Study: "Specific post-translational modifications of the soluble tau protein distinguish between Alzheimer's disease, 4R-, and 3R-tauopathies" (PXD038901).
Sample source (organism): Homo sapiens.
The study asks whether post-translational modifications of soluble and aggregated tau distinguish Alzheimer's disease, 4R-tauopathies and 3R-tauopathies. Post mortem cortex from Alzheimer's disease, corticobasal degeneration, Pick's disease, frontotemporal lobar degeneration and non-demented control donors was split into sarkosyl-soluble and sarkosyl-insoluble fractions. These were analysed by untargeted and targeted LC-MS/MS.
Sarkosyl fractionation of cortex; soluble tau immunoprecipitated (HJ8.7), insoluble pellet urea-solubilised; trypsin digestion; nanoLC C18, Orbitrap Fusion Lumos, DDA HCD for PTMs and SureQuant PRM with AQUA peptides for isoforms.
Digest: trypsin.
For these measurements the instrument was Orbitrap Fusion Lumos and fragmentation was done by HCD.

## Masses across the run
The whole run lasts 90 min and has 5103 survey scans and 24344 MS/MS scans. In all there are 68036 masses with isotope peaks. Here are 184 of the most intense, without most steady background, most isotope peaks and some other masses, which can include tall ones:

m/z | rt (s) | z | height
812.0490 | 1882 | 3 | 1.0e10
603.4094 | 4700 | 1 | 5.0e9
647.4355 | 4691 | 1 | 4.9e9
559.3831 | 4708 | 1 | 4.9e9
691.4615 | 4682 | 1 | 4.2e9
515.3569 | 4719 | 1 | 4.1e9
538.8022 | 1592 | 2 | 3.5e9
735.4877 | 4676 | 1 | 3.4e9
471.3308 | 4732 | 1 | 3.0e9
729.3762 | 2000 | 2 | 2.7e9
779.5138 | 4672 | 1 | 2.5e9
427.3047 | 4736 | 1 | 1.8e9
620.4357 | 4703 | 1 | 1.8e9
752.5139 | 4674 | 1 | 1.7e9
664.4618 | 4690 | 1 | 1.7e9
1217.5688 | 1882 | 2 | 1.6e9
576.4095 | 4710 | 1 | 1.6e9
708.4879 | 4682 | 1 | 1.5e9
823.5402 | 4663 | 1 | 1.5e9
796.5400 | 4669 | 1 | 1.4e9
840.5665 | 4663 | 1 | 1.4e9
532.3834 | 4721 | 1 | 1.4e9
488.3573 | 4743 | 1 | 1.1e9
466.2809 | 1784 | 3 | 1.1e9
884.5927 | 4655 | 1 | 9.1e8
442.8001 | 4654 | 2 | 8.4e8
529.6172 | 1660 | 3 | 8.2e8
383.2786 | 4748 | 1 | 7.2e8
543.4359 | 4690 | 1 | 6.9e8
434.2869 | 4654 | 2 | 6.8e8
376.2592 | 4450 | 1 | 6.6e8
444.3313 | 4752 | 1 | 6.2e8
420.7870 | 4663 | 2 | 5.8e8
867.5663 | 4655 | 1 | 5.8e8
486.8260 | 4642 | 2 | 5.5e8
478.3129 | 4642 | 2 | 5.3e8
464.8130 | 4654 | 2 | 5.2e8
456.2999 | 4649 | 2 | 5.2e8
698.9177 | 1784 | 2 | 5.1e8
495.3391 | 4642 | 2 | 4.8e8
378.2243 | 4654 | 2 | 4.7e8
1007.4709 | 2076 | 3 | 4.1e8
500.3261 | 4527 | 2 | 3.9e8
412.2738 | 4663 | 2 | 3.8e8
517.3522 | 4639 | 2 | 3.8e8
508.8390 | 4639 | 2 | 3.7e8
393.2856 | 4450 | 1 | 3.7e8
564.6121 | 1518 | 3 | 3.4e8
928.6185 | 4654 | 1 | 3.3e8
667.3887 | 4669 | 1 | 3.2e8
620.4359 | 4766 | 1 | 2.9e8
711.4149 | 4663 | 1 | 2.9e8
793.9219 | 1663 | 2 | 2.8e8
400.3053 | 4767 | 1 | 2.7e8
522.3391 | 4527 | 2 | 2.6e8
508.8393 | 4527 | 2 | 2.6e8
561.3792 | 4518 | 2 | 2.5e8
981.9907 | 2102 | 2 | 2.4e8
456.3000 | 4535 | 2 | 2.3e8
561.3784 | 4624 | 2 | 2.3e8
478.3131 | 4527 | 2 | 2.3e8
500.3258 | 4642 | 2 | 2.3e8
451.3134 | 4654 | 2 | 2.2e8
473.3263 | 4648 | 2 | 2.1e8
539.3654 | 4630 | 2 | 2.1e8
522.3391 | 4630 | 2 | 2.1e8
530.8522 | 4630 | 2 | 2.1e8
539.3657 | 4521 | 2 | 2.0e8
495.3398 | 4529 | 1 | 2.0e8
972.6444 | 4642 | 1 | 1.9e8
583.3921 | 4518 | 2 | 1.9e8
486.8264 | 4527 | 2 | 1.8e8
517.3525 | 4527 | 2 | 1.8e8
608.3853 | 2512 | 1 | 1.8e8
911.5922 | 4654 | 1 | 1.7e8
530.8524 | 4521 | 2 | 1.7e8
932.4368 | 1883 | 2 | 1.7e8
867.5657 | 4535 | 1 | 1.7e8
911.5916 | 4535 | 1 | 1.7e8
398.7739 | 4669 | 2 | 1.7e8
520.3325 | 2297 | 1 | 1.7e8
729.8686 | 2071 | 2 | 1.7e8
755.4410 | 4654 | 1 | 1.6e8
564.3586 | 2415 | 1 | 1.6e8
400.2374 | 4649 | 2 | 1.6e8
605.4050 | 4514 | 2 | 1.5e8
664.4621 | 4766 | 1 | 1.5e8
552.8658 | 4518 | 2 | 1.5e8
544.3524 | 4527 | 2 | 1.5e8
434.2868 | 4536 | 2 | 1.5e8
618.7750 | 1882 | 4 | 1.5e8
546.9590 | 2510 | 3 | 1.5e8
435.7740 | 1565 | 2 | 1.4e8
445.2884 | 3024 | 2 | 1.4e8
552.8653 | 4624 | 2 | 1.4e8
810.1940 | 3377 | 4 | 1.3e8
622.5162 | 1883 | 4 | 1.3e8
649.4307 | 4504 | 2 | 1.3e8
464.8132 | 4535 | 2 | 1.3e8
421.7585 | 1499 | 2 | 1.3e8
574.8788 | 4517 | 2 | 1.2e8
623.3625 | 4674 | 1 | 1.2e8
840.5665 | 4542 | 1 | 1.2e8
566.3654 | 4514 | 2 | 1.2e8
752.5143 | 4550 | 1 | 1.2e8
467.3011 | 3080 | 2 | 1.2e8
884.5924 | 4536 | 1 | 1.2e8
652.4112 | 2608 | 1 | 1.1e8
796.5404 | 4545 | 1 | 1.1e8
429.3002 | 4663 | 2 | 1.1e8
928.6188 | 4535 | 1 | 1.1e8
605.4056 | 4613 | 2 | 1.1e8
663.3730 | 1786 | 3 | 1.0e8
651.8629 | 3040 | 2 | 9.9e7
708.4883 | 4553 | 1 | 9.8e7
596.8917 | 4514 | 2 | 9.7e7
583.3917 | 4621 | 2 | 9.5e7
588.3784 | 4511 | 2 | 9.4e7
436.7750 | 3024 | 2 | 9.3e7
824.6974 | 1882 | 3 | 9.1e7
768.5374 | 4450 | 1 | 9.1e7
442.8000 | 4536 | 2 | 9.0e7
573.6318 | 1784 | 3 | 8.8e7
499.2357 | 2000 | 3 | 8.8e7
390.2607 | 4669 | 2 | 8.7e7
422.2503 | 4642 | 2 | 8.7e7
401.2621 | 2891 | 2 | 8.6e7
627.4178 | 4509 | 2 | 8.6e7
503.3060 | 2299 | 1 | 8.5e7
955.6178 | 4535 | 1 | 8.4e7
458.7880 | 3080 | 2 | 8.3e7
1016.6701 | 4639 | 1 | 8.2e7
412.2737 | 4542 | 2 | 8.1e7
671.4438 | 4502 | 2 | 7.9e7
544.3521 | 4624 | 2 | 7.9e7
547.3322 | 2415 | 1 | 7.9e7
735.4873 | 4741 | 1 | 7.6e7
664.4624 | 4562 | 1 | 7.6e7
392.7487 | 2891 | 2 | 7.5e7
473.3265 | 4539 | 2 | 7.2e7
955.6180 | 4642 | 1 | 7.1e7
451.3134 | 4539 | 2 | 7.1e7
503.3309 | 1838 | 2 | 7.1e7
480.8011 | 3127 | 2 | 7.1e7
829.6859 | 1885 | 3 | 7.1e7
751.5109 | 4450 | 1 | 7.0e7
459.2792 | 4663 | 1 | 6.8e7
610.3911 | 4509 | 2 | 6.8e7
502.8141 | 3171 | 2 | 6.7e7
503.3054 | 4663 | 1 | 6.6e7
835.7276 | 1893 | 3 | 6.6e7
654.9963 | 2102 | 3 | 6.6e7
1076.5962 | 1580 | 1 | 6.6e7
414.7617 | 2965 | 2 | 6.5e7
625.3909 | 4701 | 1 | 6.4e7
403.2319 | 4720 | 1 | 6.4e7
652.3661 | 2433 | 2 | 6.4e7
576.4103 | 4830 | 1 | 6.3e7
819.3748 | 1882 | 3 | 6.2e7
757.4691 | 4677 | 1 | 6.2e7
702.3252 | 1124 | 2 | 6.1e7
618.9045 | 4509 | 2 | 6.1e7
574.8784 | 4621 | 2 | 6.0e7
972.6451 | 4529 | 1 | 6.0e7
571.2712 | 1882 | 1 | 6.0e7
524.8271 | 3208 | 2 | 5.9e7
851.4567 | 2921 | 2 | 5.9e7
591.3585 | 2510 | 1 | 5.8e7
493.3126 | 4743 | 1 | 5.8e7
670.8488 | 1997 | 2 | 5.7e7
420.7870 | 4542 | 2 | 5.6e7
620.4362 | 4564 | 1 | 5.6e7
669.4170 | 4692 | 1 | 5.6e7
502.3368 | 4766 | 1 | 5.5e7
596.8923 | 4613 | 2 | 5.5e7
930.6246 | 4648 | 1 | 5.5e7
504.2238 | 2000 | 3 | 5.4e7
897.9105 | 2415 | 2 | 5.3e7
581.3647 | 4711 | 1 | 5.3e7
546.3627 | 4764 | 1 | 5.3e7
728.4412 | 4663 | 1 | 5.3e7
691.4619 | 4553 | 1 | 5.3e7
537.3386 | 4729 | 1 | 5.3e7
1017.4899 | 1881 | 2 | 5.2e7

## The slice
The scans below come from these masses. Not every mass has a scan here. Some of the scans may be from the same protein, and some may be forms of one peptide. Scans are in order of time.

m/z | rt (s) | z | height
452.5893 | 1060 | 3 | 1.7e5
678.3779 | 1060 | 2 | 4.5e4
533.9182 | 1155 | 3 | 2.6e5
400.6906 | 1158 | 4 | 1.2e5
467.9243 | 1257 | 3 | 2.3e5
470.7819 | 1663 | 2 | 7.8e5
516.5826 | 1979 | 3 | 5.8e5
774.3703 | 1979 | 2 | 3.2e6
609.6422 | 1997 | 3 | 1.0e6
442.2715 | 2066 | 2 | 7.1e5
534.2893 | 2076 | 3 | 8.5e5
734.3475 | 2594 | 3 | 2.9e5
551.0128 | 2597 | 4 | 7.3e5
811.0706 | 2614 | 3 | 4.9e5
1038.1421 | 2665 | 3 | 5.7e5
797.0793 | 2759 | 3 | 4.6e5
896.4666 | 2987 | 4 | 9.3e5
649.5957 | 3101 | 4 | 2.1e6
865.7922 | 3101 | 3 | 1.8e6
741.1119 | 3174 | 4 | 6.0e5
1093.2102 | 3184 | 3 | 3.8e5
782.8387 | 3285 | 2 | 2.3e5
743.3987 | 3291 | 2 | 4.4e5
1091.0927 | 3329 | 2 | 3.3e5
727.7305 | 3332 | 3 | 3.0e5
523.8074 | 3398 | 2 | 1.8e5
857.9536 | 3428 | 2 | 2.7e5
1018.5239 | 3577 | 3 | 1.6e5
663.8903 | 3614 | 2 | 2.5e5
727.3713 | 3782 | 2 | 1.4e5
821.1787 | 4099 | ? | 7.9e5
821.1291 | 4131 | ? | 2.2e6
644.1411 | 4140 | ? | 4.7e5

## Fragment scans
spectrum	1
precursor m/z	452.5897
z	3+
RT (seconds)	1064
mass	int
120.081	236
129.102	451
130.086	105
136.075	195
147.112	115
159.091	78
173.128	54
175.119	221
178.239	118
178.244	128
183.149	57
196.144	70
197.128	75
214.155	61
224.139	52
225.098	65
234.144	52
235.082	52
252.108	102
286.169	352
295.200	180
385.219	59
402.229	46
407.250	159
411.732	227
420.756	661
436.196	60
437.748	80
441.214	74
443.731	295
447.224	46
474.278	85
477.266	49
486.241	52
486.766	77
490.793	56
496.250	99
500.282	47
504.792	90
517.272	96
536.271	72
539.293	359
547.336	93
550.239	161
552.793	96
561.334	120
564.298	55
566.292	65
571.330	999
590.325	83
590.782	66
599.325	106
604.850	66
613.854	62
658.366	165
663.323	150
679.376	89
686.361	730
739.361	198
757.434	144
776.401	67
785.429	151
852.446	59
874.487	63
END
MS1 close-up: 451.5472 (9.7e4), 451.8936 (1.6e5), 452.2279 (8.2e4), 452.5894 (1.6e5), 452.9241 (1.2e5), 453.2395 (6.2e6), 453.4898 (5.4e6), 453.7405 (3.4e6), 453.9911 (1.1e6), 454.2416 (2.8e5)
Peak assignments: y1 at 175.119 | y4 at 474.278 | y5 at 571.330 | y5^2+ at 286.169 | y8 at 874.487 | y8^2+ at 437.748 | b3 at 385.219 | b5 at 539.293 | b6 at 686.361 | b7 at 785.429 | b2-17^2+ at 120.081 | a6 at 658.366 | a7 at 757.434
Plausible peptides:
1. RVEPGFVPNKGR, probability 0.99
Protein: Serine/threonine-protein kinase 32C (STK32C, Q86UX6)

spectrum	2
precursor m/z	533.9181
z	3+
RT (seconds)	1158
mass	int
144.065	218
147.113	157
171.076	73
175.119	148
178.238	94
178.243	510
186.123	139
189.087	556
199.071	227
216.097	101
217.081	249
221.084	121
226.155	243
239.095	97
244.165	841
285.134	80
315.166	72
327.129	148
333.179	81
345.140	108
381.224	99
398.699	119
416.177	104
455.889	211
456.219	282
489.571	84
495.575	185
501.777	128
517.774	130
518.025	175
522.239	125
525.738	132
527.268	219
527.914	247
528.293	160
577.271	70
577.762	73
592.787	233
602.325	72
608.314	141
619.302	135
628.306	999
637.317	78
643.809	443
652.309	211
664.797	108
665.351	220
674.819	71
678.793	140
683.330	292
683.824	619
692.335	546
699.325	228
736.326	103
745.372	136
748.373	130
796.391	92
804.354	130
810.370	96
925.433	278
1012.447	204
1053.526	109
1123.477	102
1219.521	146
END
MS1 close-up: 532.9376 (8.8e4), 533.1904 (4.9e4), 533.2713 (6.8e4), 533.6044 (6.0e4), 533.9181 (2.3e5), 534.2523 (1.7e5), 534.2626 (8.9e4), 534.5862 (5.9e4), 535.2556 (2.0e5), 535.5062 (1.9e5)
Peak assignments: y1 at 147.113 | y2 at 244.165 | y3 at 381.224 | y4 at 528.293 | y5 at 665.351 | y5^2+ at 333.179 | y6 at 796.391 | y6^2+ at 398.699 | y7 at 925.433 | y8 at 1053.526 | y8^2+ at 527.268 | y9^2+ at 592.787 | y10^2+ at 628.306 | y11^2+ at 692.335 | y12^3+ at 495.575 | b2 at 217.081 | b3 at 345.140 | b4 at 416.177 | b7 at 804.354 | b10 at 1219.521 | b11^2+ at 678.793 | y2-18 at 226.155 | y10-18^2+ at 619.302 | y11-18^2+ at 683.330 | y11-17^2+ at 683.824 | b2-18 at 199.071 | b3-18 at 327.129 | a2 at 189.087 | prec-18^3+ at 527.914 | int. HF at 285.134
Plausible peptides:
1. DTQAMKEMHFHPK, probability 0.99
Protein: Pyruvate carboxylase, mitochondrial (PC, P11498)

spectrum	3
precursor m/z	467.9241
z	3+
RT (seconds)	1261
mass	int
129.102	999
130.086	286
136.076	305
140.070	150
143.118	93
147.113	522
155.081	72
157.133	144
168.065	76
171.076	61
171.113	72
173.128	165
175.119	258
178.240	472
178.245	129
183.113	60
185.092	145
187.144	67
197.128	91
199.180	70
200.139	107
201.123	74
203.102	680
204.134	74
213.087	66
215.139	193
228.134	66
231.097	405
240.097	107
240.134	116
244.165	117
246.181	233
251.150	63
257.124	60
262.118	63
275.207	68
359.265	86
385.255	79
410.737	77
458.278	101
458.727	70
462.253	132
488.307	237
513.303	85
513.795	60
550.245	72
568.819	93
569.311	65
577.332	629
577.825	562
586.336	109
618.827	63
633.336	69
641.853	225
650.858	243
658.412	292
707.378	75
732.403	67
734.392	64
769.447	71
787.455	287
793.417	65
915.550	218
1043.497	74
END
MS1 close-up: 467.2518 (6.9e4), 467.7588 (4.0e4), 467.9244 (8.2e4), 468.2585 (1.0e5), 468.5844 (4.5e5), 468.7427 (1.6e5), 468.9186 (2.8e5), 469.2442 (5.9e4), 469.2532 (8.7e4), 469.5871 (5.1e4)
Peak assignments: y1 at 147.113 | y2 at 246.181 | y3 at 359.265 | y4 at 488.307 | y6 at 658.412 | y7 at 787.455 | y8 at 915.550 | y8^2+ at 458.278 | y10^2+ at 586.336 | y11^2+ at 650.858 | b2 at 231.097 | b9 at 1043.497 | y1-18 at 129.102 | y1-17 at 130.086 | y7-18 at 769.447 | y9-18^2+ at 513.303 | y9-17^2+ at 513.795 | y10-18^2+ at 577.332 | y10-17^2+ at 577.825 | y11-18^2+ at 641.853 | b2-18 at 213.087 | a2 at 203.102 | prec-17^3+ at 462.253 | int. GL-28 at 143.118 | int. GL at 171.113 | int. QQ at 257.124
Plausible peptides:
1. TEQQKEGLEIVK, probability 0.99
Protein: X-ray repair cross-complementing protein 5 (XRCC5, P13010)

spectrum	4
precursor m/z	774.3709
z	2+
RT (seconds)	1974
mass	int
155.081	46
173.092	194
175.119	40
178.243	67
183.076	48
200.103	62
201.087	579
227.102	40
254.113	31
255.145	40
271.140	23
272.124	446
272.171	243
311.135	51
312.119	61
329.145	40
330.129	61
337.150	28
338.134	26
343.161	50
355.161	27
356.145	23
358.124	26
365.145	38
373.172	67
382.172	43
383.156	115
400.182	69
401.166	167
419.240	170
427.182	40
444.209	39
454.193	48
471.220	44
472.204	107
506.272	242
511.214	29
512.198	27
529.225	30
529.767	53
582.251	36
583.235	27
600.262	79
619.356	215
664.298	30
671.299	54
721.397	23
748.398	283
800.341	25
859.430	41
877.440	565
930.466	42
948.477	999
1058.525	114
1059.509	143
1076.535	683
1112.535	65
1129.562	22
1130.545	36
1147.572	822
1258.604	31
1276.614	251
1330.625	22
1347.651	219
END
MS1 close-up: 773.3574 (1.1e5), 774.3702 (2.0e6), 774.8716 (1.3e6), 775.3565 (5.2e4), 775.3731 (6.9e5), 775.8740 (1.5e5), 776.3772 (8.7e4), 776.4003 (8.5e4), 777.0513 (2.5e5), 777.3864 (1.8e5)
Peak assignments: y1 at 175.119 | y2 at 272.171 | y3 at 419.240 | y4 at 506.272 | y5 at 619.356 | y6 at 748.398 | y7 at 877.440 | y8 at 948.477 | y9 at 1076.535 | y10 at 1147.572 | y11 at 1276.614 | y12 at 1347.651 | b2 at 201.087 | b3 at 272.124 | b4 at 401.166 | b5 at 472.204 | b6 at 600.262 | b7 at 671.299 | b8 at 800.341 | y2-17 at 255.145 | y7-18 at 859.430 | y8-18 at 930.466 | y9-18 at 1058.525 | y9-17 at 1059.509 | y9-18^2+ at 529.767 | y10-18 at 1129.562 | y10-17 at 1130.545 | y11-18 at 1258.604 | y12-17 at 1330.625 | b2-18 at 183.076 | b3-18 at 254.113 | b4-18 at 383.156 | b5-18 at 454.193 | b6-18 at 582.251 | b6-17 at 583.235 | a2 at 173.092 | a4 at 373.172 | a5 at 444.209 | int. AQ at 200.103 | int. AQA at 271.140 | int. EAQ-18 at 311.135 | int. EAE-18 at 312.119 | int. EAQ at 329.145 | int. EAE at 330.129 | int. AEAQ at 400.182
Plausible peptides:
1. AEAEAQAEELSFPR, probability 0.99
Protein: Pyruvate carboxylase, mitochondrial (PC, P11498)

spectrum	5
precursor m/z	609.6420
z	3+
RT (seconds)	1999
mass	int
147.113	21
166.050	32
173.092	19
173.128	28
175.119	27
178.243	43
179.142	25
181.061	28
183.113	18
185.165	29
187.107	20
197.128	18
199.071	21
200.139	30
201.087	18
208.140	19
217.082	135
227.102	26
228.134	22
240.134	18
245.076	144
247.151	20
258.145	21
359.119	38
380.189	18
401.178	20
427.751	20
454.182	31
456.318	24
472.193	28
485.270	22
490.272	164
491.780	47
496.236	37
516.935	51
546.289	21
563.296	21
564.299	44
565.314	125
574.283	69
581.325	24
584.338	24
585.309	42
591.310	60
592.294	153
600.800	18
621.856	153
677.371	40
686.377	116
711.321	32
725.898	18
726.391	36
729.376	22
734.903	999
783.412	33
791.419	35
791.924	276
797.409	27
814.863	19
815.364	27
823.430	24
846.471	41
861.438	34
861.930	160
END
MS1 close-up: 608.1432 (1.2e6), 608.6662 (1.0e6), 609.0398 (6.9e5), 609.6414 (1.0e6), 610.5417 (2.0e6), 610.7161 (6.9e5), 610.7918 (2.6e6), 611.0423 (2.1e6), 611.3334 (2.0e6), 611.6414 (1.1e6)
Peak assignments: y1 at 175.119 | y5 at 585.309 | y7^2+ at 427.751 | y8^2+ at 491.780 | y9^2+ at 565.314 | y10^2+ at 621.856 | y11^2+ at 686.377 | y12^2+ at 734.903 | y12^3+ at 490.272 | y13^2+ at 791.924 | b2 at 245.076 | b3 at 359.119 | y11-18^2+ at 677.371 | y12-18^2+ at 725.898 | y12-17^2+ at 726.391 | y13-17^2+ at 783.412 | a2 at 217.082 | int. PE at 227.102
Plausible peptides:
1. DENPELFQLRPAQNR, probability 0.99
Protein: Pyruvate carboxylase, mitochondrial (PC, P11498)

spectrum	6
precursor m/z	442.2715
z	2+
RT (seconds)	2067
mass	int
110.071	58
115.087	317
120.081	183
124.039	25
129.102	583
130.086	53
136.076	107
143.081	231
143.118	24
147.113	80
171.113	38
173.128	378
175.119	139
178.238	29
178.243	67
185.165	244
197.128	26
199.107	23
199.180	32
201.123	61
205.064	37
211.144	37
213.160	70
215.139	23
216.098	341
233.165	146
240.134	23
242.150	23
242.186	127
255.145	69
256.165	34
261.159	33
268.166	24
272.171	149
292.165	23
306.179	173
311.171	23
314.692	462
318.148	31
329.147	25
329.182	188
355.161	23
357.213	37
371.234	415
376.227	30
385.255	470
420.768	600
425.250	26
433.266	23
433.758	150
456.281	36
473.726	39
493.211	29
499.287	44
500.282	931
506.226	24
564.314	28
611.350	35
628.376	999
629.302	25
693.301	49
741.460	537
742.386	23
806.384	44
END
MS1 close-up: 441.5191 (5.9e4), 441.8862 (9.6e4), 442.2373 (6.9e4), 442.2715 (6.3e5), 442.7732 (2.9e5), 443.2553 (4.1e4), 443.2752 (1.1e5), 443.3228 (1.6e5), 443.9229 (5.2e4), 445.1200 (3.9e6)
Peak assignments: y1 at 175.119 | y2 at 272.171 | y3 at 385.255 | y4 at 500.282 | y5 at 628.376 | y5^2+ at 314.692 | y6 at 741.460 | y6^2+ at 371.234 | b1 at 143.081 | b2 at 256.165 | b4 at 499.287 | y2-17 at 255.145 | y5-17 at 611.350 | y5-17^2+ at 306.179 | a1 at 115.087 | prec-18^2+ at 433.266 | prec-17^2+ at 433.758 | int. LP at 211.144 | int. LK at 242.186 | int. LKD at 357.213
Plausible peptides:
1. [Carbamyl]-VLKDLPR, probability 0.90
Protein: Pyruvate carboxylase, mitochondrial (PC, P11498)

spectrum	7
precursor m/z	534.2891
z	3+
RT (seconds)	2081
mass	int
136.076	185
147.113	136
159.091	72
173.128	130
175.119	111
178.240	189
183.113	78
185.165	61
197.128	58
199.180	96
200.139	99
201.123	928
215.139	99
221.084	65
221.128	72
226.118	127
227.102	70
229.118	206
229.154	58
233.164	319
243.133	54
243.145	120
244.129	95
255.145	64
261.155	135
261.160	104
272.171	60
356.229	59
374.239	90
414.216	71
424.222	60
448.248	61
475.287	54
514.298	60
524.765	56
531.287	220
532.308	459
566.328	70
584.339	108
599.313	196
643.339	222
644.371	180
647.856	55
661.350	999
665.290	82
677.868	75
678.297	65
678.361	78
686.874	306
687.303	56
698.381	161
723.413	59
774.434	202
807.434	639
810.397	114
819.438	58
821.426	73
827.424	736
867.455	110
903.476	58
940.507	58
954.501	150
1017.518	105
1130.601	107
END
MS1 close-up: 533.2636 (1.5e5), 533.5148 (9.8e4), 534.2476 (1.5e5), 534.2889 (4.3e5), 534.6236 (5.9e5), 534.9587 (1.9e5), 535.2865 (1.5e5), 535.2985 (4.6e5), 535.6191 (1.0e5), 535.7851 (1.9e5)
Peak assignments: y1 at 147.113 | y2 at 261.155 | y3 at 374.239 | y4 at 475.287 | y5 at 532.308 | y6 at 661.350 | y7 at 774.434 | y8 at 903.476 | y9 at 1017.518 | y10 at 1130.601 | y12^2+ at 686.874 | b2 at 229.118 | b5 at 584.339 | b6 at 698.381 | b7 at 827.424 | b7^2+ at 414.216 | b8 at 940.507 | y2-18 at 243.145 | y2-17 at 244.129 | y3-18 at 356.229 | y5-18 at 514.298 | y6-18 at 643.339 | y12-18^2+ at 677.868 | y12-17^2+ at 678.361 | b5-18 at 566.328 | b7-17 at 810.397 | a2 at 201.123 | int. TL-18 at 197.128 | int. TL at 215.139 | int. EI at 243.133
Plausible peptides:
1. DLNKLNEIEGTLNK, probability 0.99
Protein: Laminin subunit gamma-1 (LAMC1, P11047)

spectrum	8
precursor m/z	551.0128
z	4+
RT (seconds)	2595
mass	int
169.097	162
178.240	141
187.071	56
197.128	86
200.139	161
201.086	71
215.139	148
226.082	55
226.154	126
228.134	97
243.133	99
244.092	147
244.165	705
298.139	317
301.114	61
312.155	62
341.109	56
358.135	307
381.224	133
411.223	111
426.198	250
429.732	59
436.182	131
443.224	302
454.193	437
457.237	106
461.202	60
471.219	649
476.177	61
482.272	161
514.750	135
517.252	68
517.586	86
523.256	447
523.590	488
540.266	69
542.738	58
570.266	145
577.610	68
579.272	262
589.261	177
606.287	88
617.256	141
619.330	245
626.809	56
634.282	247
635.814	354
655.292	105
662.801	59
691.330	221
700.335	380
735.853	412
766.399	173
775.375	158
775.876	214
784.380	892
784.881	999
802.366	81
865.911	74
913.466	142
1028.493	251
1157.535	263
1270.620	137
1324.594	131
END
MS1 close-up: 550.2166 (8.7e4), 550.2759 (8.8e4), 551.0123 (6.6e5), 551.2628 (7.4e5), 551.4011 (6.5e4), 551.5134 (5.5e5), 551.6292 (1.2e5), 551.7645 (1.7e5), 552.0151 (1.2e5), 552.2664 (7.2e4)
Peak assignments: y2 at 244.165 | y3 at 381.224 | y4 at 482.272 | y5 at 619.330 | y6 at 766.399 | y7 at 913.466 | y7^2+ at 457.237 | y8 at 1028.493 | y8^2+ at 514.750 | y9 at 1157.535 | y9^2+ at 579.272 | y10 at 1270.620 | y10^2+ at 635.814 | y11^2+ at 700.335 | y12^2+ at 735.853 | y13^2+ at 784.380 | y13^3+ at 523.256 | y14^2+ at 865.911 | y14^3+ at 577.610 | b3 at 244.092 | b4 at 358.135 | b5 at 471.219 | b6 at 634.282 | b8 at 802.366 | y2-18 at 226.154 | y9-18^2+ at 570.266 | y10-18^2+ at 626.809 | y11-18^2+ at 691.330 | y13-18^2+ at 775.375 | b3-18 at 226.082 | b4-17 at 341.109 | b5-17 at 454.193 | b6-17 at 617.256 | a5 at 443.224 | a6 at 606.287 | int. PA at 169.097 | int. GE at 187.071 | int. NI-28 at 200.139 | int. AE at 201.086 | int. EL-28 at 215.139 | int. NI at 228.134 | int. EL at 243.133 | int. PAE at 298.139 | int. GEN at 301.114 | int. PAEL at 411.223 | int. YPAE at 461.202 | int. PAELE at 540.266 | int. PAELED at 655.292 | y13^3+ isotope at 523.590 | y13-18^2+ isotope at 775.876 | y13^2+ isotope at 784.881
Plausible peptides:
1. GGENIYPAELEDFFHTHPK, probability 0.99
Protein: Medium-chain acyl-CoA ligase ACSF2, mitochondrial (ACSF2, Q96CM8)

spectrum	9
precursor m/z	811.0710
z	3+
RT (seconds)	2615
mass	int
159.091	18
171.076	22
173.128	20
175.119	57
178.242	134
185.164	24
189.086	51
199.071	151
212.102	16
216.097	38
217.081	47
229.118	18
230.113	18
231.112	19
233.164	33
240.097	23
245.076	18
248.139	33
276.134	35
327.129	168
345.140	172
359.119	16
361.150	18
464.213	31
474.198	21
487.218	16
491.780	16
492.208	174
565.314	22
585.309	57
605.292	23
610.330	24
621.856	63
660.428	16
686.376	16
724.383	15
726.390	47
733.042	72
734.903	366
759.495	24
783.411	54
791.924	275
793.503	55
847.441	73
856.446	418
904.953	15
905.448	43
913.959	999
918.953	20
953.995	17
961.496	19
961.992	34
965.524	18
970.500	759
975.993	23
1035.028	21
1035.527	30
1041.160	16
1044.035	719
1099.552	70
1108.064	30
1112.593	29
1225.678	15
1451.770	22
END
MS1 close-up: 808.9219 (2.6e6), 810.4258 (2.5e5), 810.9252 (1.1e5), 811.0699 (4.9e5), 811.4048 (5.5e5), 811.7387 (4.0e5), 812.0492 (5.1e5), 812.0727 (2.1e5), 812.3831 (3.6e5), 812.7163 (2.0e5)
Compared with scan 5, this peptide measures about 604.29 Da heavier. Recurring here: that scan's y1, y5, y8^2+, y9^2+, y10^2+, y11^2+, y12^2+ and y13^2+.
Peak assignments: y1 at 175.119 | y5 at 585.309 | y8^2+ at 491.780 | y9^2+ at 565.314 | y10^2+ at 621.856 | y11^2+ at 686.376 | y12^2+ at 734.903 | y13^2+ at 791.924 | y14^2+ at 856.446 | y15^2+ at 913.959 | y16^2+ at 970.500 | y17^2+ at 1044.035 | y18^2+ at 1108.064 | b2 at 217.081 | b3 at 345.140 | b4 at 492.208 | b5 at 605.292 | y6-17 at 724.383 | y8-17 at 965.524 | y9-17 at 1112.593 | y10-17 at 1225.678 | y12-17 at 1451.770 | y12-17^2+ at 726.390 | y13-17^2+ at 783.411 | y14-18^2+ at 847.441 | y15-18^2+ at 904.953 | y15-17^2+ at 905.448 | y16-18^2+ at 961.496 | y16-17^2+ at 961.992 | y17-18^2+ at 1035.028 | y17-17^2+ at 1035.527 | y18-17^2+ at 1099.552 | b2-18 at 199.071 | b3-18 at 327.129 | b4-18 at 474.198 | a2 at 189.086 | a4 at 464.213 | int. NP at 212.102 | int. ID at 229.118 | int. TQ at 230.113 | int. DE at 245.076 | int. QF-28 at 248.139 | int. QF at 276.134 | int. DEN at 359.119
Plausible peptides:
1. DTQFIDENPELFQLRPAQNR, probability 0.99
Protein: Pyruvate carboxylase, mitochondrial (PC, P11498)

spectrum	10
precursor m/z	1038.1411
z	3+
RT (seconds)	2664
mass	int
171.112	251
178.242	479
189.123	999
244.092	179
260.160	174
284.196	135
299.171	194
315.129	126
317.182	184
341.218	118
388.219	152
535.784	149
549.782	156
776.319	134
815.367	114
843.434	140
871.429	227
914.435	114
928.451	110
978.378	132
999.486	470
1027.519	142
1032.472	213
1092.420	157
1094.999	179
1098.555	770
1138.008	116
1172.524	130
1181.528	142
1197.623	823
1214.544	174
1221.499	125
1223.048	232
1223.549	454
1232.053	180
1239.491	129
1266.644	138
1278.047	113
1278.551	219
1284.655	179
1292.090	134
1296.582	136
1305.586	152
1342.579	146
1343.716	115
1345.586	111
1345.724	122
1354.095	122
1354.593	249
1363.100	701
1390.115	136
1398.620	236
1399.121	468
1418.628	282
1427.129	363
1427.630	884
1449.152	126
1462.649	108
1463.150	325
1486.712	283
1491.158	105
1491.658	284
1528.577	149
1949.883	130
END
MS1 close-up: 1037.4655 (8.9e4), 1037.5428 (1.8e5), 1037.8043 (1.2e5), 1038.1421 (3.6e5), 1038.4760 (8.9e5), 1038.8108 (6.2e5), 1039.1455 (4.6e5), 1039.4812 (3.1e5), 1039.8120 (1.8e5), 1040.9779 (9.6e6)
Peak assignments: y2 at 189.123 | y3 at 260.160 | y4 at 317.182 | y5 at 388.219 | y13 at 1278.551 | b2 at 171.112 | b3 at 284.196 | b4 at 341.218 | b8 at 871.429 | b9 at 999.486 | b10 at 1098.555 | b10^2+ at 549.782 | b11 at 1197.623 | b12 at 1284.655 | b14 at 1486.712 | b18 at 1949.883 | b21^2+ at 1138.008 | b22^2+ at 1181.528 | b23^2+ at 1232.053 | b24^2+ at 1305.586 | b25^2+ at 1363.100 | b26^2+ at 1398.620 | b27^2+ at 1427.129 | b28^2+ at 1462.649 | b29^2+ at 1491.158 | y4-18 at 299.171 | y28-17^2+ at 1463.150 | b12-18 at 1266.644 | b22-18^2+ at 1172.524 | b23-18^2+ at 1223.048 | b23-17^2+ at 1223.549 | b24-18^2+ at 1296.582 | b25-18^2+ at 1354.095 | b25-17^2+ at 1354.593 | b26-17^2+ at 1390.115 | b27-17^2+ at 1418.628 | a8 at 843.434 | prec-17^3+ at 1032.472 | int. DAG at 244.092 | int. DAGA at 315.129 | b26^2+ isotope at 1399.121 | b27^2+ isotope at 1427.630 | b29^2+ isotope at 1491.658
Plausible peptides:
1. GILGYTEHQVVSSDFNSDTHSSTFDAGAGI, probability 0.99
Protein: Glyceraldehyde-3-phosphate dehydrogenase (GAPDH, P04406)

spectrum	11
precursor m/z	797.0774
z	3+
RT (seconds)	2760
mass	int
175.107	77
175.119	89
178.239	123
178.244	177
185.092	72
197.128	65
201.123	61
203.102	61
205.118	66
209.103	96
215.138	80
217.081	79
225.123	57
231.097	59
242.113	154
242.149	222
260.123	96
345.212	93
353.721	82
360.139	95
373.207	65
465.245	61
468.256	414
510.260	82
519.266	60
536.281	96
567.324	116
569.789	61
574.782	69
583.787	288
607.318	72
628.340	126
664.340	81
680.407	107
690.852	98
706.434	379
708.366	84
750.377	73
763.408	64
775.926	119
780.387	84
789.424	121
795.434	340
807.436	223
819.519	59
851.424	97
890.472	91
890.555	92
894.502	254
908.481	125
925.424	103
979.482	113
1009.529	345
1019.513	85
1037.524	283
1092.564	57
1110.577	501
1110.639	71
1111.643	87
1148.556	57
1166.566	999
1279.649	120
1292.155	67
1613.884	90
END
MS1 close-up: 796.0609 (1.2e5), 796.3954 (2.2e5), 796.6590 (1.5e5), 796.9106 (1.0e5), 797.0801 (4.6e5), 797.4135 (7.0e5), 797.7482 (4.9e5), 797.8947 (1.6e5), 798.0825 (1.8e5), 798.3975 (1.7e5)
Peak assignments: y4 at 468.256 | y5 at 567.324 | y6 at 680.407 | y7 at 795.434 | y8 at 894.502 | y9 at 1009.529 | y10 at 1110.577 | b2 at 242.149 | b5 at 607.318 | b6 at 708.366 | b7 at 807.436 | b8 at 908.481 | b9 at 1037.524 | b9^2+ at 519.266 | b10 at 1166.566 | b10^2+ at 583.787 | b11 at 1279.649 | b12^2+ at 690.852 | y10-18 at 1092.564 | b2-17 at 225.123 | b7-18 at 789.424 | b8-18 at 890.472 | b9-18 at 1019.513 | b9-18^2+ at 510.260 | b10-18 at 1148.556 | b10-18^2+ at 574.782 | int. IT-18 at 197.128 | int. TV at 201.123 | int. TE-28 at 203.102 | int. HA at 209.103 | int. IT at 215.138 | int. TD at 217.081 | int. TE at 231.097 | int. TEE at 360.139 | int. DLVH at 465.245
Plausible peptides:
1. LQVEHTVTEEITDVDLVHAQI, probability 0.99
Protein: Pyruvate carboxylase, mitochondrial (PC, P11498)

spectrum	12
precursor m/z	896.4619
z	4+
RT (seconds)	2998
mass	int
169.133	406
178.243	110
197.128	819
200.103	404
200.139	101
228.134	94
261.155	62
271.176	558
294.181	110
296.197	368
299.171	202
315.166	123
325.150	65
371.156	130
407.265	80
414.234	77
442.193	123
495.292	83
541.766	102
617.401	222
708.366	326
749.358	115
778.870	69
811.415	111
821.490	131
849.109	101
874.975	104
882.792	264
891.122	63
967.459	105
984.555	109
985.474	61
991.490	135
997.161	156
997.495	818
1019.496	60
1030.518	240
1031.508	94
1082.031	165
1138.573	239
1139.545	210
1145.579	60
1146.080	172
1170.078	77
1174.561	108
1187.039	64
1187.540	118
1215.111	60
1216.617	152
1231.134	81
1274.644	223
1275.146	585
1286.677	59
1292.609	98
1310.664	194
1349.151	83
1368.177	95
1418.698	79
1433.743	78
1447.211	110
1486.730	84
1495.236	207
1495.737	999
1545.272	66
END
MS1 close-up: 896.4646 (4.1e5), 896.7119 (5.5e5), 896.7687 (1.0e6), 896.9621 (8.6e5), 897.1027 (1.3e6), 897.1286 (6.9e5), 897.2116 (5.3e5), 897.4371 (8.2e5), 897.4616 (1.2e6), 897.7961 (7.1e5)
Peak assignments: y2 at 294.181 | y3 at 407.265 | y5 at 617.401 | y7 at 821.490 | y8 at 984.555 | y11 at 1286.677 | y22^2+ at 1274.644 | y27^2+ at 1495.236 | y27^3+ at 997.161 | b3 at 200.103 | b4 at 299.171 | b6 at 495.292 | y12-18^2+ at 708.366 | y27-17^2+ at 1486.730 | a4 at 271.176 | int. AGV at 228.134 | int. VPV at 296.197 | int. PGTD at 371.156 | int. PGTDA at 442.193 | y22^2+ isotope at 1275.146
Plausible peptides:
1. AAGVPVVPGTDAPITSLHEAHEFSNTYGFPIIFK, probability 0.90
Protein: Pyruvate carboxylase, mitochondrial (PC, P11498)

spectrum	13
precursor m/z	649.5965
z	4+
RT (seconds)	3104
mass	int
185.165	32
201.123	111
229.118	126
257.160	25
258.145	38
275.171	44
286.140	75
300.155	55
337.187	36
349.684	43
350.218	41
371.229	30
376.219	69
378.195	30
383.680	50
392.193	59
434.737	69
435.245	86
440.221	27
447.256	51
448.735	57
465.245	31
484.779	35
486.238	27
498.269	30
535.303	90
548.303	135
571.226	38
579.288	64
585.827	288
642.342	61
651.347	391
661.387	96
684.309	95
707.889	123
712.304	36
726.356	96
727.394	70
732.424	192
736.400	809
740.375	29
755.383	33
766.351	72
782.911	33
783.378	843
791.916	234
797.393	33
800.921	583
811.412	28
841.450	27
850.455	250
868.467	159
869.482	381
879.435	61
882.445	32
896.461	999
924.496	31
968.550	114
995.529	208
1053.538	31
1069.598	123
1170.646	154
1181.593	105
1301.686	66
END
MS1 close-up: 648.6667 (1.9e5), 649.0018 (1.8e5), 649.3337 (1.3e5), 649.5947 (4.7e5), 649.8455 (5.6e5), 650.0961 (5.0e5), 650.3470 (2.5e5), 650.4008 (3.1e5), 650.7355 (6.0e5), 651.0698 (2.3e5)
Peak assignments: y2 at 275.171 | y3 at 376.219 | y4 at 447.256 | y5 at 548.303 | y6 at 661.387 | y7 at 732.424 | y8 at 869.482 | y8^2+ at 435.245 | y9 at 968.550 | y9^2+ at 484.779 | y10 at 1069.598 | y10^2+ at 535.303 | y11 at 1170.646 | y11^2+ at 585.827 | y12 at 1301.686 | y12^2+ at 651.347 | y13^2+ at 707.889 | y14^2+ at 736.400 | y15^2+ at 800.921 | y16^2+ at 850.455 | b3 at 350.218 | b4 at 465.245 | b5 at 579.288 | b6 at 726.356 | b7 at 783.378 | b7^2+ at 392.193 | b8 at 896.461 | b8^2+ at 448.735 | b9 at 995.529 | b9^2+ at 498.269 | b11 at 1181.593 | y2-18 at 257.160 | y2-17 at 258.145 | y12-18^2+ at 642.342 | y14-18^2+ at 727.394 | y15-18^2+ at 791.916 | y16-18^2+ at 841.450 | b7-17 at 766.351 | b7-17^2+ at 383.680 | b8-17 at 879.435 | b8-17^2+ at 440.221 | a2 at 185.165 | a7 at 755.383 | a8 at 868.467 | int. TV at 201.123 | int. VE at 229.118 | int. VEG at 286.140 | int. EGL at 300.155
Plausible peptides:
1. VIHDNFGIVEGLMTTVHAITATQK, probability 0.99
Protein: Glyceraldehyde-3-phosphate dehydrogenase (GAPDH, P04406)

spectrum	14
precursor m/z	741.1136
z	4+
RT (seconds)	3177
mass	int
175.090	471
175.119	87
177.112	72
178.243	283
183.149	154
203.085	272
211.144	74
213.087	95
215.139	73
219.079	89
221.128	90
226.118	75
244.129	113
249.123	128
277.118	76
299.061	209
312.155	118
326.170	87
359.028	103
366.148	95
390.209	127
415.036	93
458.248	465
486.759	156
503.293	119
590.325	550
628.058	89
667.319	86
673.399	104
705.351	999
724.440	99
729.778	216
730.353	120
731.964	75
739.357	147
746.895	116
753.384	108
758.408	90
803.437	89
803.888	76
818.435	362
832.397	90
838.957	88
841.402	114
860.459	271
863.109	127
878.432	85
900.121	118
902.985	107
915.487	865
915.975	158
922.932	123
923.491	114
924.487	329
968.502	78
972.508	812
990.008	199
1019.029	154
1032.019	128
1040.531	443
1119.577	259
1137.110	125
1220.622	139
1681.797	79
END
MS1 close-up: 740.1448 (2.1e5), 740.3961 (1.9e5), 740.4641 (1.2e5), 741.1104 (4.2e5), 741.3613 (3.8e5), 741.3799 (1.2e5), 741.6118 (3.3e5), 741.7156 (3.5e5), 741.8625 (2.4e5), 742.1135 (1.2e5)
Peak assignments: y1 at 175.119 | y3 at 390.209 | y4 at 503.293 | y5 at 590.325 | y6 at 705.351 | y7 at 818.435 | y8 at 915.487 | y8^2+ at 458.248 | y9 at 972.508 | y9^2+ at 486.759 | y10 at 1119.577 | y11 at 1220.622 | b2 at 203.085 | b3 at 366.148 | a2 at 175.090 | int. PL-28 at 183.149 | int. PL at 211.144 | int. PD at 213.087 | int. FT-28 at 221.128 | int. KD at 244.129 | int. FT at 249.123 | int. PDV at 312.155 | int. PLD at 326.170 | int. PDVFAH at 667.319
Plausible peptides:
1. AMYPDVFAHFKDFTATFGPLDSLNTR, probability 0.90
Protein: Pyruvate carboxylase, mitochondrial (PC, P11498)

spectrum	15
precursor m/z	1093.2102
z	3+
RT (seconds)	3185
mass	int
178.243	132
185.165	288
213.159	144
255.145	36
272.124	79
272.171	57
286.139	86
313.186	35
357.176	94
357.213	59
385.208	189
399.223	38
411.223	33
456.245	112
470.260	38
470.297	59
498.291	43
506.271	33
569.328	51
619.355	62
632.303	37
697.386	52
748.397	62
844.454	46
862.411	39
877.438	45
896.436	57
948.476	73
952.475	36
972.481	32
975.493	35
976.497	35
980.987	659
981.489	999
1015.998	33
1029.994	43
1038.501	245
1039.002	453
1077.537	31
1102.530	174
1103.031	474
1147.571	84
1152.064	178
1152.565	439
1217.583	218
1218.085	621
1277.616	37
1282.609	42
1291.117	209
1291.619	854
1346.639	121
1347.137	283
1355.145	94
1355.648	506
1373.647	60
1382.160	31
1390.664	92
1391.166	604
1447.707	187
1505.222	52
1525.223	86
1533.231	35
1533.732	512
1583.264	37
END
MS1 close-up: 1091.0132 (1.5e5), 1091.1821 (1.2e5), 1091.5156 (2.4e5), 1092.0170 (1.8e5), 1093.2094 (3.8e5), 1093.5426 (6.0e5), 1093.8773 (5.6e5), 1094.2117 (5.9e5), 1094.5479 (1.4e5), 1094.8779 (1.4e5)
Relative to scan 4, the neutral mass is about 1729.88 Da heavier. Shared peaks include that scan's y2, y4, y5, y6, y7, y8 and y10.
Peak assignments: y2 at 272.171 | y4 at 506.271 | y5 at 619.355 | y6 at 748.397 | y7 at 877.438 | y8 at 948.476 | y10 at 1147.571 | y17^2+ at 952.475 | y18^2+ at 980.987 | y19^2+ at 1038.501 | y20^2+ at 1102.530 | y21^2+ at 1152.064 | y22^2+ at 1217.583 | y23^2+ at 1291.117 | y24^2+ at 1355.145 | y25^2+ at 1390.664 | y28^2+ at 1533.231 | b2 at 213.159 | b4 at 385.208 | b5 at 498.291 | b6 at 569.328 | b7 at 697.386 | b8 at 844.454 | b9 at 975.493 | y2-17 at 255.145 | y18-17^2+ at 972.481 | y19-17^2+ at 1029.994 | y23-17^2+ at 1282.609 | y24-17^2+ at 1346.639 | y25-17^2+ at 1382.160 | a2 at 185.165 | a4 at 357.213 | a5 at 470.297 | int. VGD at 272.124 | int. GDL at 286.139 | int. LAQ at 313.186 | int. GDLA at 357.176 | b9 isotope at 976.497 | y18^2+ isotope at 981.489 | y19^2+ isotope at 1039.002 | y21^2+ isotope at 1152.565 | y22^2+ isotope at 1218.085 | y24-17^2+ isotope at 1347.137
Plausible peptides:
1. IVGDLAQFMVQN[Deamidated]GLSRAEAEAQAEELSFPR, probability 0.95
Protein: Pyruvate carboxylase, mitochondrial (PC, P11498)

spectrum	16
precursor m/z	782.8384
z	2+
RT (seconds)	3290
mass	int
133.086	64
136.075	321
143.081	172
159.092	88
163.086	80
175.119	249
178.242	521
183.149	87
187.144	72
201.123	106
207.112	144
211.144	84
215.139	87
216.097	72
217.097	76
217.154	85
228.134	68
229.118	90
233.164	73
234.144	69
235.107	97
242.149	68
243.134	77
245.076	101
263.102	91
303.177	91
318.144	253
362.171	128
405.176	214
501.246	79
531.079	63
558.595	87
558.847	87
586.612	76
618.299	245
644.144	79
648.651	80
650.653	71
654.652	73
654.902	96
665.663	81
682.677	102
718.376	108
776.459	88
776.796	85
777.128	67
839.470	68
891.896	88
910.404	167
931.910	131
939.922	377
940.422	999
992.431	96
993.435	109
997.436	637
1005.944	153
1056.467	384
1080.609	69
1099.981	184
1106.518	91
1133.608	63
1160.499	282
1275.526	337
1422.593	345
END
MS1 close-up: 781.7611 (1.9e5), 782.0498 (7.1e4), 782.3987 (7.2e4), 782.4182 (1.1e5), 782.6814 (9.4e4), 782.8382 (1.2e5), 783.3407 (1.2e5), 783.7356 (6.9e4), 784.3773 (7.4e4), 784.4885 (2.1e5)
Peak assignments: y1 at 175.119 | y3 at 303.177 | y5 at 618.299 | y7 at 910.404 | y8 at 997.436 | y9 at 1160.499 | y10 at 1275.526 | y11 at 1422.593 | b1 at 143.081 | b3 at 405.176 | imm. Y at 136.075 | imm. W at 159.092
Plausible peptides:
1. [Carbamyl]-VFDYSEYWEGAR, probability 0.90
Protein: Pyruvate carboxylase, mitochondrial (PC, P11498)

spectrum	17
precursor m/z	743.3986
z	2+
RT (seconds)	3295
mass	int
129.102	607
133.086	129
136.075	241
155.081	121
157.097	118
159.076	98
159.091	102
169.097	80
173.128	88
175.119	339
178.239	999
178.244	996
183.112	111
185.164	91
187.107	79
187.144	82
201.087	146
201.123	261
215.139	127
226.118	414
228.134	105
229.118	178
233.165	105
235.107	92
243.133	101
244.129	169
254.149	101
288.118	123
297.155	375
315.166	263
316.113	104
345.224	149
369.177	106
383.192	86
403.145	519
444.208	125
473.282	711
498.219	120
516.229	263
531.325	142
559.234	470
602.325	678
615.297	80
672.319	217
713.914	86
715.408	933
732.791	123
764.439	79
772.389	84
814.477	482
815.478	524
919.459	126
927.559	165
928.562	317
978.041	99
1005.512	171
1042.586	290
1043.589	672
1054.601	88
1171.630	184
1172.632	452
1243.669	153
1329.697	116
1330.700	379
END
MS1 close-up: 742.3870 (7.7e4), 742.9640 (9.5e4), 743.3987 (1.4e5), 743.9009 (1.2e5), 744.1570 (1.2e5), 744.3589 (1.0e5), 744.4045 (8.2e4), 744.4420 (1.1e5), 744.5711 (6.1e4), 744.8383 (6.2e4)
Peak assignments: y1 at 175.119 | y3 at 345.224 | y5 at 473.282 | y6 at 602.325 | y7 at 715.408 | y8 at 814.477 | y9 at 927.559 | y10 at 1042.586 | y11 at 1171.630 | y13 at 1329.697 | b1 at 157.097 | b2 at 244.129 | b3 at 315.166 | b4 at 444.208 | b5 at 559.234 | b6 at 672.319 | b2-18 at 226.118 | b3-18 at 297.155 | a1 at 129.102 | int. SA at 159.076 | int. AE at 201.087 | int. DL-28 at 201.123 | int. LE-28 at 215.139 | int. DL at 229.118 | int. LE at 243.133 | int. SAE at 288.118 | int. AED at 316.113 | int. SAED at 403.145
Plausible peptides:
1. [Carbamyl]-LSAEDLVLEGAGLR, probability 0.90
Protein: Laminin subunit gamma-1 (LAMC1, P11047)

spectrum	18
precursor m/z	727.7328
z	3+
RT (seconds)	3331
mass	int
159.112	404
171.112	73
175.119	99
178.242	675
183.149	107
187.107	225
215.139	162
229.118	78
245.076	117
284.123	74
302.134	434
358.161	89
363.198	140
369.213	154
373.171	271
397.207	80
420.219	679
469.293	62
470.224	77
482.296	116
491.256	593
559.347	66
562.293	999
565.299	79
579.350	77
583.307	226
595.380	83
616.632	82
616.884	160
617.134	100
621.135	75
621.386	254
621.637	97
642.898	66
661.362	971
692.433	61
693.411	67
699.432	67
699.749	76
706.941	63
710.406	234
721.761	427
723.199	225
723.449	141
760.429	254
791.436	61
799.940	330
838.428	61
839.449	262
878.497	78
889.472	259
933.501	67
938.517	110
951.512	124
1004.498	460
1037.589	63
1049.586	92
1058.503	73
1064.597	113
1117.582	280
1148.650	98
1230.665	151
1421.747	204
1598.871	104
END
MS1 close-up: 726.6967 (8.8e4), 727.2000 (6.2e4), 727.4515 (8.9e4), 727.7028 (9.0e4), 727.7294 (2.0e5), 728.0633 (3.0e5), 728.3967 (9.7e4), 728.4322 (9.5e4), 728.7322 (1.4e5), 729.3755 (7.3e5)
Peak assignments: y1 at 175.119 | y3 at 363.198 | y4 at 420.219 | y5 at 491.256 | y6 at 562.293 | y7 at 661.362 | y8 at 760.429 | y9 at 889.472 | y10 at 1004.498 | y11 at 1117.582 | y12 at 1230.665 | y16 at 1598.871 | y16^2+ at 799.940 | b2 at 187.107 | b3 at 302.134 | b4 at 373.171 | b5 at 470.224 | b6 at 583.307 | b9 at 838.428 | b10 at 951.512 | b11 at 1064.597 | b14 at 1421.747 | b3-18 at 284.123 | b6-18 at 565.299 | b10-18 at 933.501 | a2 at 159.112 | int. VA at 171.112 | int. TL at 215.139 | int. LD at 229.118 | int. DE at 245.076 | int. LDE at 358.161 | int. LPGT at 369.213 | int. DAPL at 397.207 | int. PGTLL at 482.296 | int. PLPGTL at 579.350 | int. PGTLLL at 595.380
Plausible peptides:
1. SVDAPLPGTLLLDEVVAAGSTR, probability 0.99
Protein: Medium-chain acyl-CoA ligase ACSF2, mitochondrial (ACSF2, Q96CM8)

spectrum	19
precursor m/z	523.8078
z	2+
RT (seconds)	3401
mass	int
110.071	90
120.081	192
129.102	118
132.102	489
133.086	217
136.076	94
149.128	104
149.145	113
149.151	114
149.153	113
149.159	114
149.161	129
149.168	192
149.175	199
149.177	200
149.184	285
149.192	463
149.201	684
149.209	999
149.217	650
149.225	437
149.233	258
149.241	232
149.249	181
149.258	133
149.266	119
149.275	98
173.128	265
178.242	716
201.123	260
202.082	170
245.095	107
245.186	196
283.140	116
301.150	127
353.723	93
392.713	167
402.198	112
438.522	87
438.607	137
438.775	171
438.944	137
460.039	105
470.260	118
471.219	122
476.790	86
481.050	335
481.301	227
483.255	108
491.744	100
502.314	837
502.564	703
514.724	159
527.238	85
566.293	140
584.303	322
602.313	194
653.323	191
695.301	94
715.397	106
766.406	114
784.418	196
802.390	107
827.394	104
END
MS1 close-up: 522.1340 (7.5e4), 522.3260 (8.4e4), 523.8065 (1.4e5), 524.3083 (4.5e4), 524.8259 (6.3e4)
Peak assignments: y1 at 132.102 | y2 at 245.186 | b2 at 202.082 | b3 at 301.150 | b4 at 402.198 | b6 at 602.313 | b7 at 715.397 | b3-18 at 283.140 | b5-18 at 471.219 | b6-18 at 584.303 | b8-18 at 784.418
Plausible peptides:
1. NSVTSLLSII, probability 0.90
Protein: Laminin subunit gamma-1 (LAMC1, P11047)

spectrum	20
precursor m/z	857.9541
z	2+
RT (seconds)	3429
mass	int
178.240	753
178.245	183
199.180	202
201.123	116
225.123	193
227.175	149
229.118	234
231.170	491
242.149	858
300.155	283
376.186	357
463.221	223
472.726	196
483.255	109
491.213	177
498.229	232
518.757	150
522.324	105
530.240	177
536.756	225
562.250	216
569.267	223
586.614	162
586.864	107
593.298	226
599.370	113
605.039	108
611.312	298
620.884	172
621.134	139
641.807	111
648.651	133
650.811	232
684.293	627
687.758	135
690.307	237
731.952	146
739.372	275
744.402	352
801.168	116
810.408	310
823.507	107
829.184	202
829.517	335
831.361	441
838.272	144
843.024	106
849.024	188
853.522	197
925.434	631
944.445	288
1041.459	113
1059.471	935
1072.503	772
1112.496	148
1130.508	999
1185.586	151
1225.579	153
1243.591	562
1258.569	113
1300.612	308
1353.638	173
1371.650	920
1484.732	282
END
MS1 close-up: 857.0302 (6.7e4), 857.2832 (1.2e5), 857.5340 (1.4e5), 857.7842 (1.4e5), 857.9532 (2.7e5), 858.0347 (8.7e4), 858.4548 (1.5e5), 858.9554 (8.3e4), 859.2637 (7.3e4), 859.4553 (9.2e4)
Peak assignments: y2 at 231.170 | b2 at 242.149 | b5 at 483.255 | b6 at 611.312 | b7 at 739.372 | b8 at 810.408 | b9 at 925.434 | b10 at 1072.503 | b11 at 1185.586 | b12 at 1300.612 | b13 at 1371.650 | b14 at 1484.732 | b2-17 at 225.123 | b6-18 at 593.298 | b13-18 at 1353.638 | int. LDA at 300.155 | int. DFL at 376.186 | int. DFLD at 491.213 | int. PGSQQ at 498.229 | int. PGSQQA at 569.267
Plausible peptides:
1. IQPGSQQADFLDALIV, probability 0.99
Protein: X-ray repair cross-complementing protein 5 (XRCC5, P13010)

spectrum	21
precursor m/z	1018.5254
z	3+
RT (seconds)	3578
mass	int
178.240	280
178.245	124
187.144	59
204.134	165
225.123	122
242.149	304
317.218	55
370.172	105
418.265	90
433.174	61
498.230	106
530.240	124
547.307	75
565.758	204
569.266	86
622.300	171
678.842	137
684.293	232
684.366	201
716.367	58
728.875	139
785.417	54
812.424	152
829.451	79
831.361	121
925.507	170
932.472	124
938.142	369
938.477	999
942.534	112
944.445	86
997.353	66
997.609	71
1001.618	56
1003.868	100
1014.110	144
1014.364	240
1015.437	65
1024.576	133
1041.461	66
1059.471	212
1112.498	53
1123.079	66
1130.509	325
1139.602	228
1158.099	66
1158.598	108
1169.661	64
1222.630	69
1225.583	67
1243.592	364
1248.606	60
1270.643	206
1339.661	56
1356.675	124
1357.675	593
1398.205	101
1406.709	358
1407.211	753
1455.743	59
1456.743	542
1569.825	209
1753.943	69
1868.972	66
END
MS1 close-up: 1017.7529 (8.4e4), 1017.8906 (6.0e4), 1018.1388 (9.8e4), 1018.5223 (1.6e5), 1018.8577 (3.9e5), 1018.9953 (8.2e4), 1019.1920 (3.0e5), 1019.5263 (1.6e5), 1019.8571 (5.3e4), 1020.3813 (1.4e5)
Peak assignments: y2 at 204.134 | y3 at 317.218 | y4 at 418.265 | y5 at 547.307 | y6 at 684.366 | y7 at 812.424 | y8 at 925.507 | y9 at 1024.576 | y10 at 1139.602 | y11 at 1270.643 | y12 at 1357.675 | y13 at 1456.743 | y13^2+ at 728.875 | y14 at 1569.825 | y14^2+ at 785.417 | y16 at 1753.943 | y17 at 1868.972 | y21^2+ at 1158.099 | y26^2+ at 1406.709 | y26^3+ at 938.142 | b2 at 242.149 | y12-18 at 1339.661 | y26-17^2+ at 1398.205 | b2-17 at 225.123 | int. QPGS at 370.172 | int. VSMD at 433.174 | int. PGSQQ at 498.230 | int. PGSQQA at 569.266 | y26^3+ isotope at 938.477 | y21^2+ isotope at 1158.598 | y26^2+ isotope at 1407.211
Plausible peptides:
1. IQPGSQQADFLDALIVSMDVIQHETIGK, probability 0.99
Protein: X-ray repair cross-complementing protein 5 (XRCC5, P13010)

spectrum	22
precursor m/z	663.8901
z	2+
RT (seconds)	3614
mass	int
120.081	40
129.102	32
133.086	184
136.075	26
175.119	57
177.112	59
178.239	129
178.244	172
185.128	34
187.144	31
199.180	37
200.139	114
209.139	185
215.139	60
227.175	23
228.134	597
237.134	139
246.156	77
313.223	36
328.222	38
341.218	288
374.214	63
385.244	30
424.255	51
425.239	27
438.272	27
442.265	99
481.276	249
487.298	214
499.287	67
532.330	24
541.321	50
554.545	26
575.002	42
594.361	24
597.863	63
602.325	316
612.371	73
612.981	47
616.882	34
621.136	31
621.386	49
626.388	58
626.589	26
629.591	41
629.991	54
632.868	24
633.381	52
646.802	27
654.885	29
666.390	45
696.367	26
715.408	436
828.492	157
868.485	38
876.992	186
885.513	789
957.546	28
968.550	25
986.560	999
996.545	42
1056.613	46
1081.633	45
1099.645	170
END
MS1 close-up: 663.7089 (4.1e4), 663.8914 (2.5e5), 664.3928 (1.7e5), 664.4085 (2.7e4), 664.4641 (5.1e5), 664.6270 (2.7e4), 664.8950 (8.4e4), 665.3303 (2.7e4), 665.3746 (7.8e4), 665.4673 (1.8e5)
Peak assignments: y1 at 175.119 | y2 at 246.156 | y3 at 374.214 | y4 at 487.298 | y5 at 602.325 | y6 at 715.408 | y7 at 828.492 | y8 at 885.513 | y9 at 986.560 | y10 at 1099.645 | b2 at 228.134 | b3 at 341.218 | b4 at 442.265 | b5 at 499.287 | b6 at 612.371 | b10 at 1081.633 | y8-17 at 868.485 | y9-18 at 968.550 | y10-18^2+ at 541.321 | y11-18^2+ at 597.863 | b4-18 at 424.255 | b5-18 at 481.276 | b6-18 at 594.361 | a2 at 200.139 | a3 at 313.223 | prec-18^2+ at 654.885 | int. LT-28 at 187.144 | int. LL-28 at 199.180 | int. LT at 215.139 | int. LL at 227.175 | int. LLT at 328.222 | int. LLTG at 385.244
Plausible peptides:
1. [Carbamyl]-ALLTGLLDLQAR, probability 0.85
2. something unlisted, probability 0.15
Protein: 4-aminobutyrate aminotransferase, mitochondrial (ABAT, P80404)

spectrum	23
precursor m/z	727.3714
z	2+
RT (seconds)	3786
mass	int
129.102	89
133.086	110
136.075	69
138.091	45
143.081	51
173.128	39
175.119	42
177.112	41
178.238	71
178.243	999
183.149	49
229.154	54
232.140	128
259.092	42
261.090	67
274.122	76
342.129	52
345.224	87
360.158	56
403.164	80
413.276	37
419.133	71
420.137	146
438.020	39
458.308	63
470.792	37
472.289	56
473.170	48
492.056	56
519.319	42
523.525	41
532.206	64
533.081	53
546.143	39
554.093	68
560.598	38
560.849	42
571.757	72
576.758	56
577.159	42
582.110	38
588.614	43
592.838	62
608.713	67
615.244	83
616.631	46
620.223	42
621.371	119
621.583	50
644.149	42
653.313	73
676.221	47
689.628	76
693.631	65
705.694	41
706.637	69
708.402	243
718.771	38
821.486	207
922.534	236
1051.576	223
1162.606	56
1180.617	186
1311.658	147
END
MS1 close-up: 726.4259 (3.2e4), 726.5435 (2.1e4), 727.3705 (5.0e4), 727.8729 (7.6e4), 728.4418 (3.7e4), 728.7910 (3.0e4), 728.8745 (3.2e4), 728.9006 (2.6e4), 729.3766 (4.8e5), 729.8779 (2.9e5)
Peak assignments: y1 at 175.119 | y2 at 232.140 | y3 at 345.224 | y4 at 458.308 | y5 at 621.371 | y6 at 708.402 | y7 at 821.486 | y8 at 922.534 | y9 at 1051.576 | y10 at 1180.617 | y11 at 1311.658 | b1 at 143.081 | b2 at 274.122 | b3 at 403.164 | b4 at 532.206 | y10-18 at 1162.606 | b5-18 at 615.244 | imm. Y at 136.075
Plausible peptides:
1. [Carbamyl]-VMEETLSYLLGR, probability 0.85
2. something unlisted, probability 0.15
Protein: Arginase-1 (ARG1, P05089)

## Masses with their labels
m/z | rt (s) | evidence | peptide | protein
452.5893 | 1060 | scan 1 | RVEPGFVPNKGR | STK32C
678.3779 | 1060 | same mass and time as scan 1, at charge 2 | RVEPGFVPNKGR | STK32C
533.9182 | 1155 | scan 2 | DTQAMKEMHFHPK | PC
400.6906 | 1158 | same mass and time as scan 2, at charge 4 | DTQAMKEMHFHPK | PC
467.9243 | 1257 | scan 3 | TEQQKEGLEIVK | XRCC5
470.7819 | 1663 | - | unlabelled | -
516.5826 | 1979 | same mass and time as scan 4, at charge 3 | AEAEAQAEELSFPR | PC
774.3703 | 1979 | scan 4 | AEAEAQAEELSFPR | PC
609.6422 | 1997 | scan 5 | DENPELFQLRPAQNR | PC
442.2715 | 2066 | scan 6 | [Carbamyl]-VLKDLPR | PC
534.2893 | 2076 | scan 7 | DLNKLNEIEGTLNK | LAMC1
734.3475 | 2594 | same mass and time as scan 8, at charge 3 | GGENIYPAELEDFFHTHPK | ACSF2
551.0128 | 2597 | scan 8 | GGENIYPAELEDFFHTHPK | ACSF2
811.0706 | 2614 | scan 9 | DTQFIDENPELFQLRPAQNR | PC
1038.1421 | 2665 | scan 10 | GILGYTEHQVVSSDFNSDTHSSTFDAGAGI | GAPDH
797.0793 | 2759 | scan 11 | LQVEHTVTEEITDVDLVHAQI | PC
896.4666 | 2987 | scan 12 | AAGVPVVPGTDAPITSLHEAHEFSNTYGFPIIFK | PC
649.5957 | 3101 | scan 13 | VIHDNFGIVEGLMTTVHAITATQK | GAPDH
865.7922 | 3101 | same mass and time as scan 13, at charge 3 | VIHDNFGIVEGLMTTVHAITATQK | GAPDH
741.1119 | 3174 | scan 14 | AMYPDVFAHFKDFTATFGPLDSLNTR | PC
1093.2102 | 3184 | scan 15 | IVGDLAQFMVQN[Deamidated]GLSRAEAEAQAEELSFPR | PC
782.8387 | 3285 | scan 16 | [Carbamyl]-VFDYSEYWEGAR | PC
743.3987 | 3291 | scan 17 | [Carbamyl]-LSAEDLVLEGAGLR | LAMC1
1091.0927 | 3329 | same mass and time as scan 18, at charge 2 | SVDAPLPGTLLLDEVVAAGSTR | ACSF2
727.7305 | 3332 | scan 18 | SVDAPLPGTLLLDEVVAAGSTR | ACSF2
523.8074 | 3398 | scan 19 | NSVTSLLSII | LAMC1
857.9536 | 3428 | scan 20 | IQPGSQQADFLDALIV | XRCC5
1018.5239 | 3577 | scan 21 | IQPGSQQADFLDALIVSMDVIQHETIGK | XRCC5
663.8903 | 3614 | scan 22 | [Carbamyl]-ALLTGLLDLQAR | ABAT
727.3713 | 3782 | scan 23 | [Carbamyl]-VMEETLSYLLGR | ARG1
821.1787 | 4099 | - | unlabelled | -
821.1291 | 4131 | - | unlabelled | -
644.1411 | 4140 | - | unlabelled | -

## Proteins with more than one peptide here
- Scans 2, 4, 5, 6, 9, 11, 12, 14, 15 and 16: 10 peptides of Pyruvate carboxylase, mitochondrial (PC, P11498). These scans cover residues 161-194, 329-349, 477-496, 831-842, 913-942, 967-973, 1011-1036 and 1091-1103 of its 1178 residues.
- Scans 3, 20 and 21: 3 peptides of X-ray repair cross-complementing protein 5 (XRCC5, P13010). These scans cover residues 98-125 and 198-209 of its 732 residues.
- Scans 7, 17 and 19: 3 peptides of Laminin subunit gamma-1 (LAMC1, P11047). These scans cover residues 590-603, 1508-1517 and 1531-1544 of its 1609 residues.
- Scans 8 and 18: 2 peptides of Medium-chain acyl-CoA ligase ACSF2, mitochondrial (ACSF2, Q96CM8). These scans cover residues 218-239 and 516-534 of its 615 residues.
- Scans 10 and 13: 2 peptides of Glyceraldehyde-3-phosphate dehydrogenase (GAPDH, P04406). These scans cover residues 163-186 and 272-301 of its 335 residues.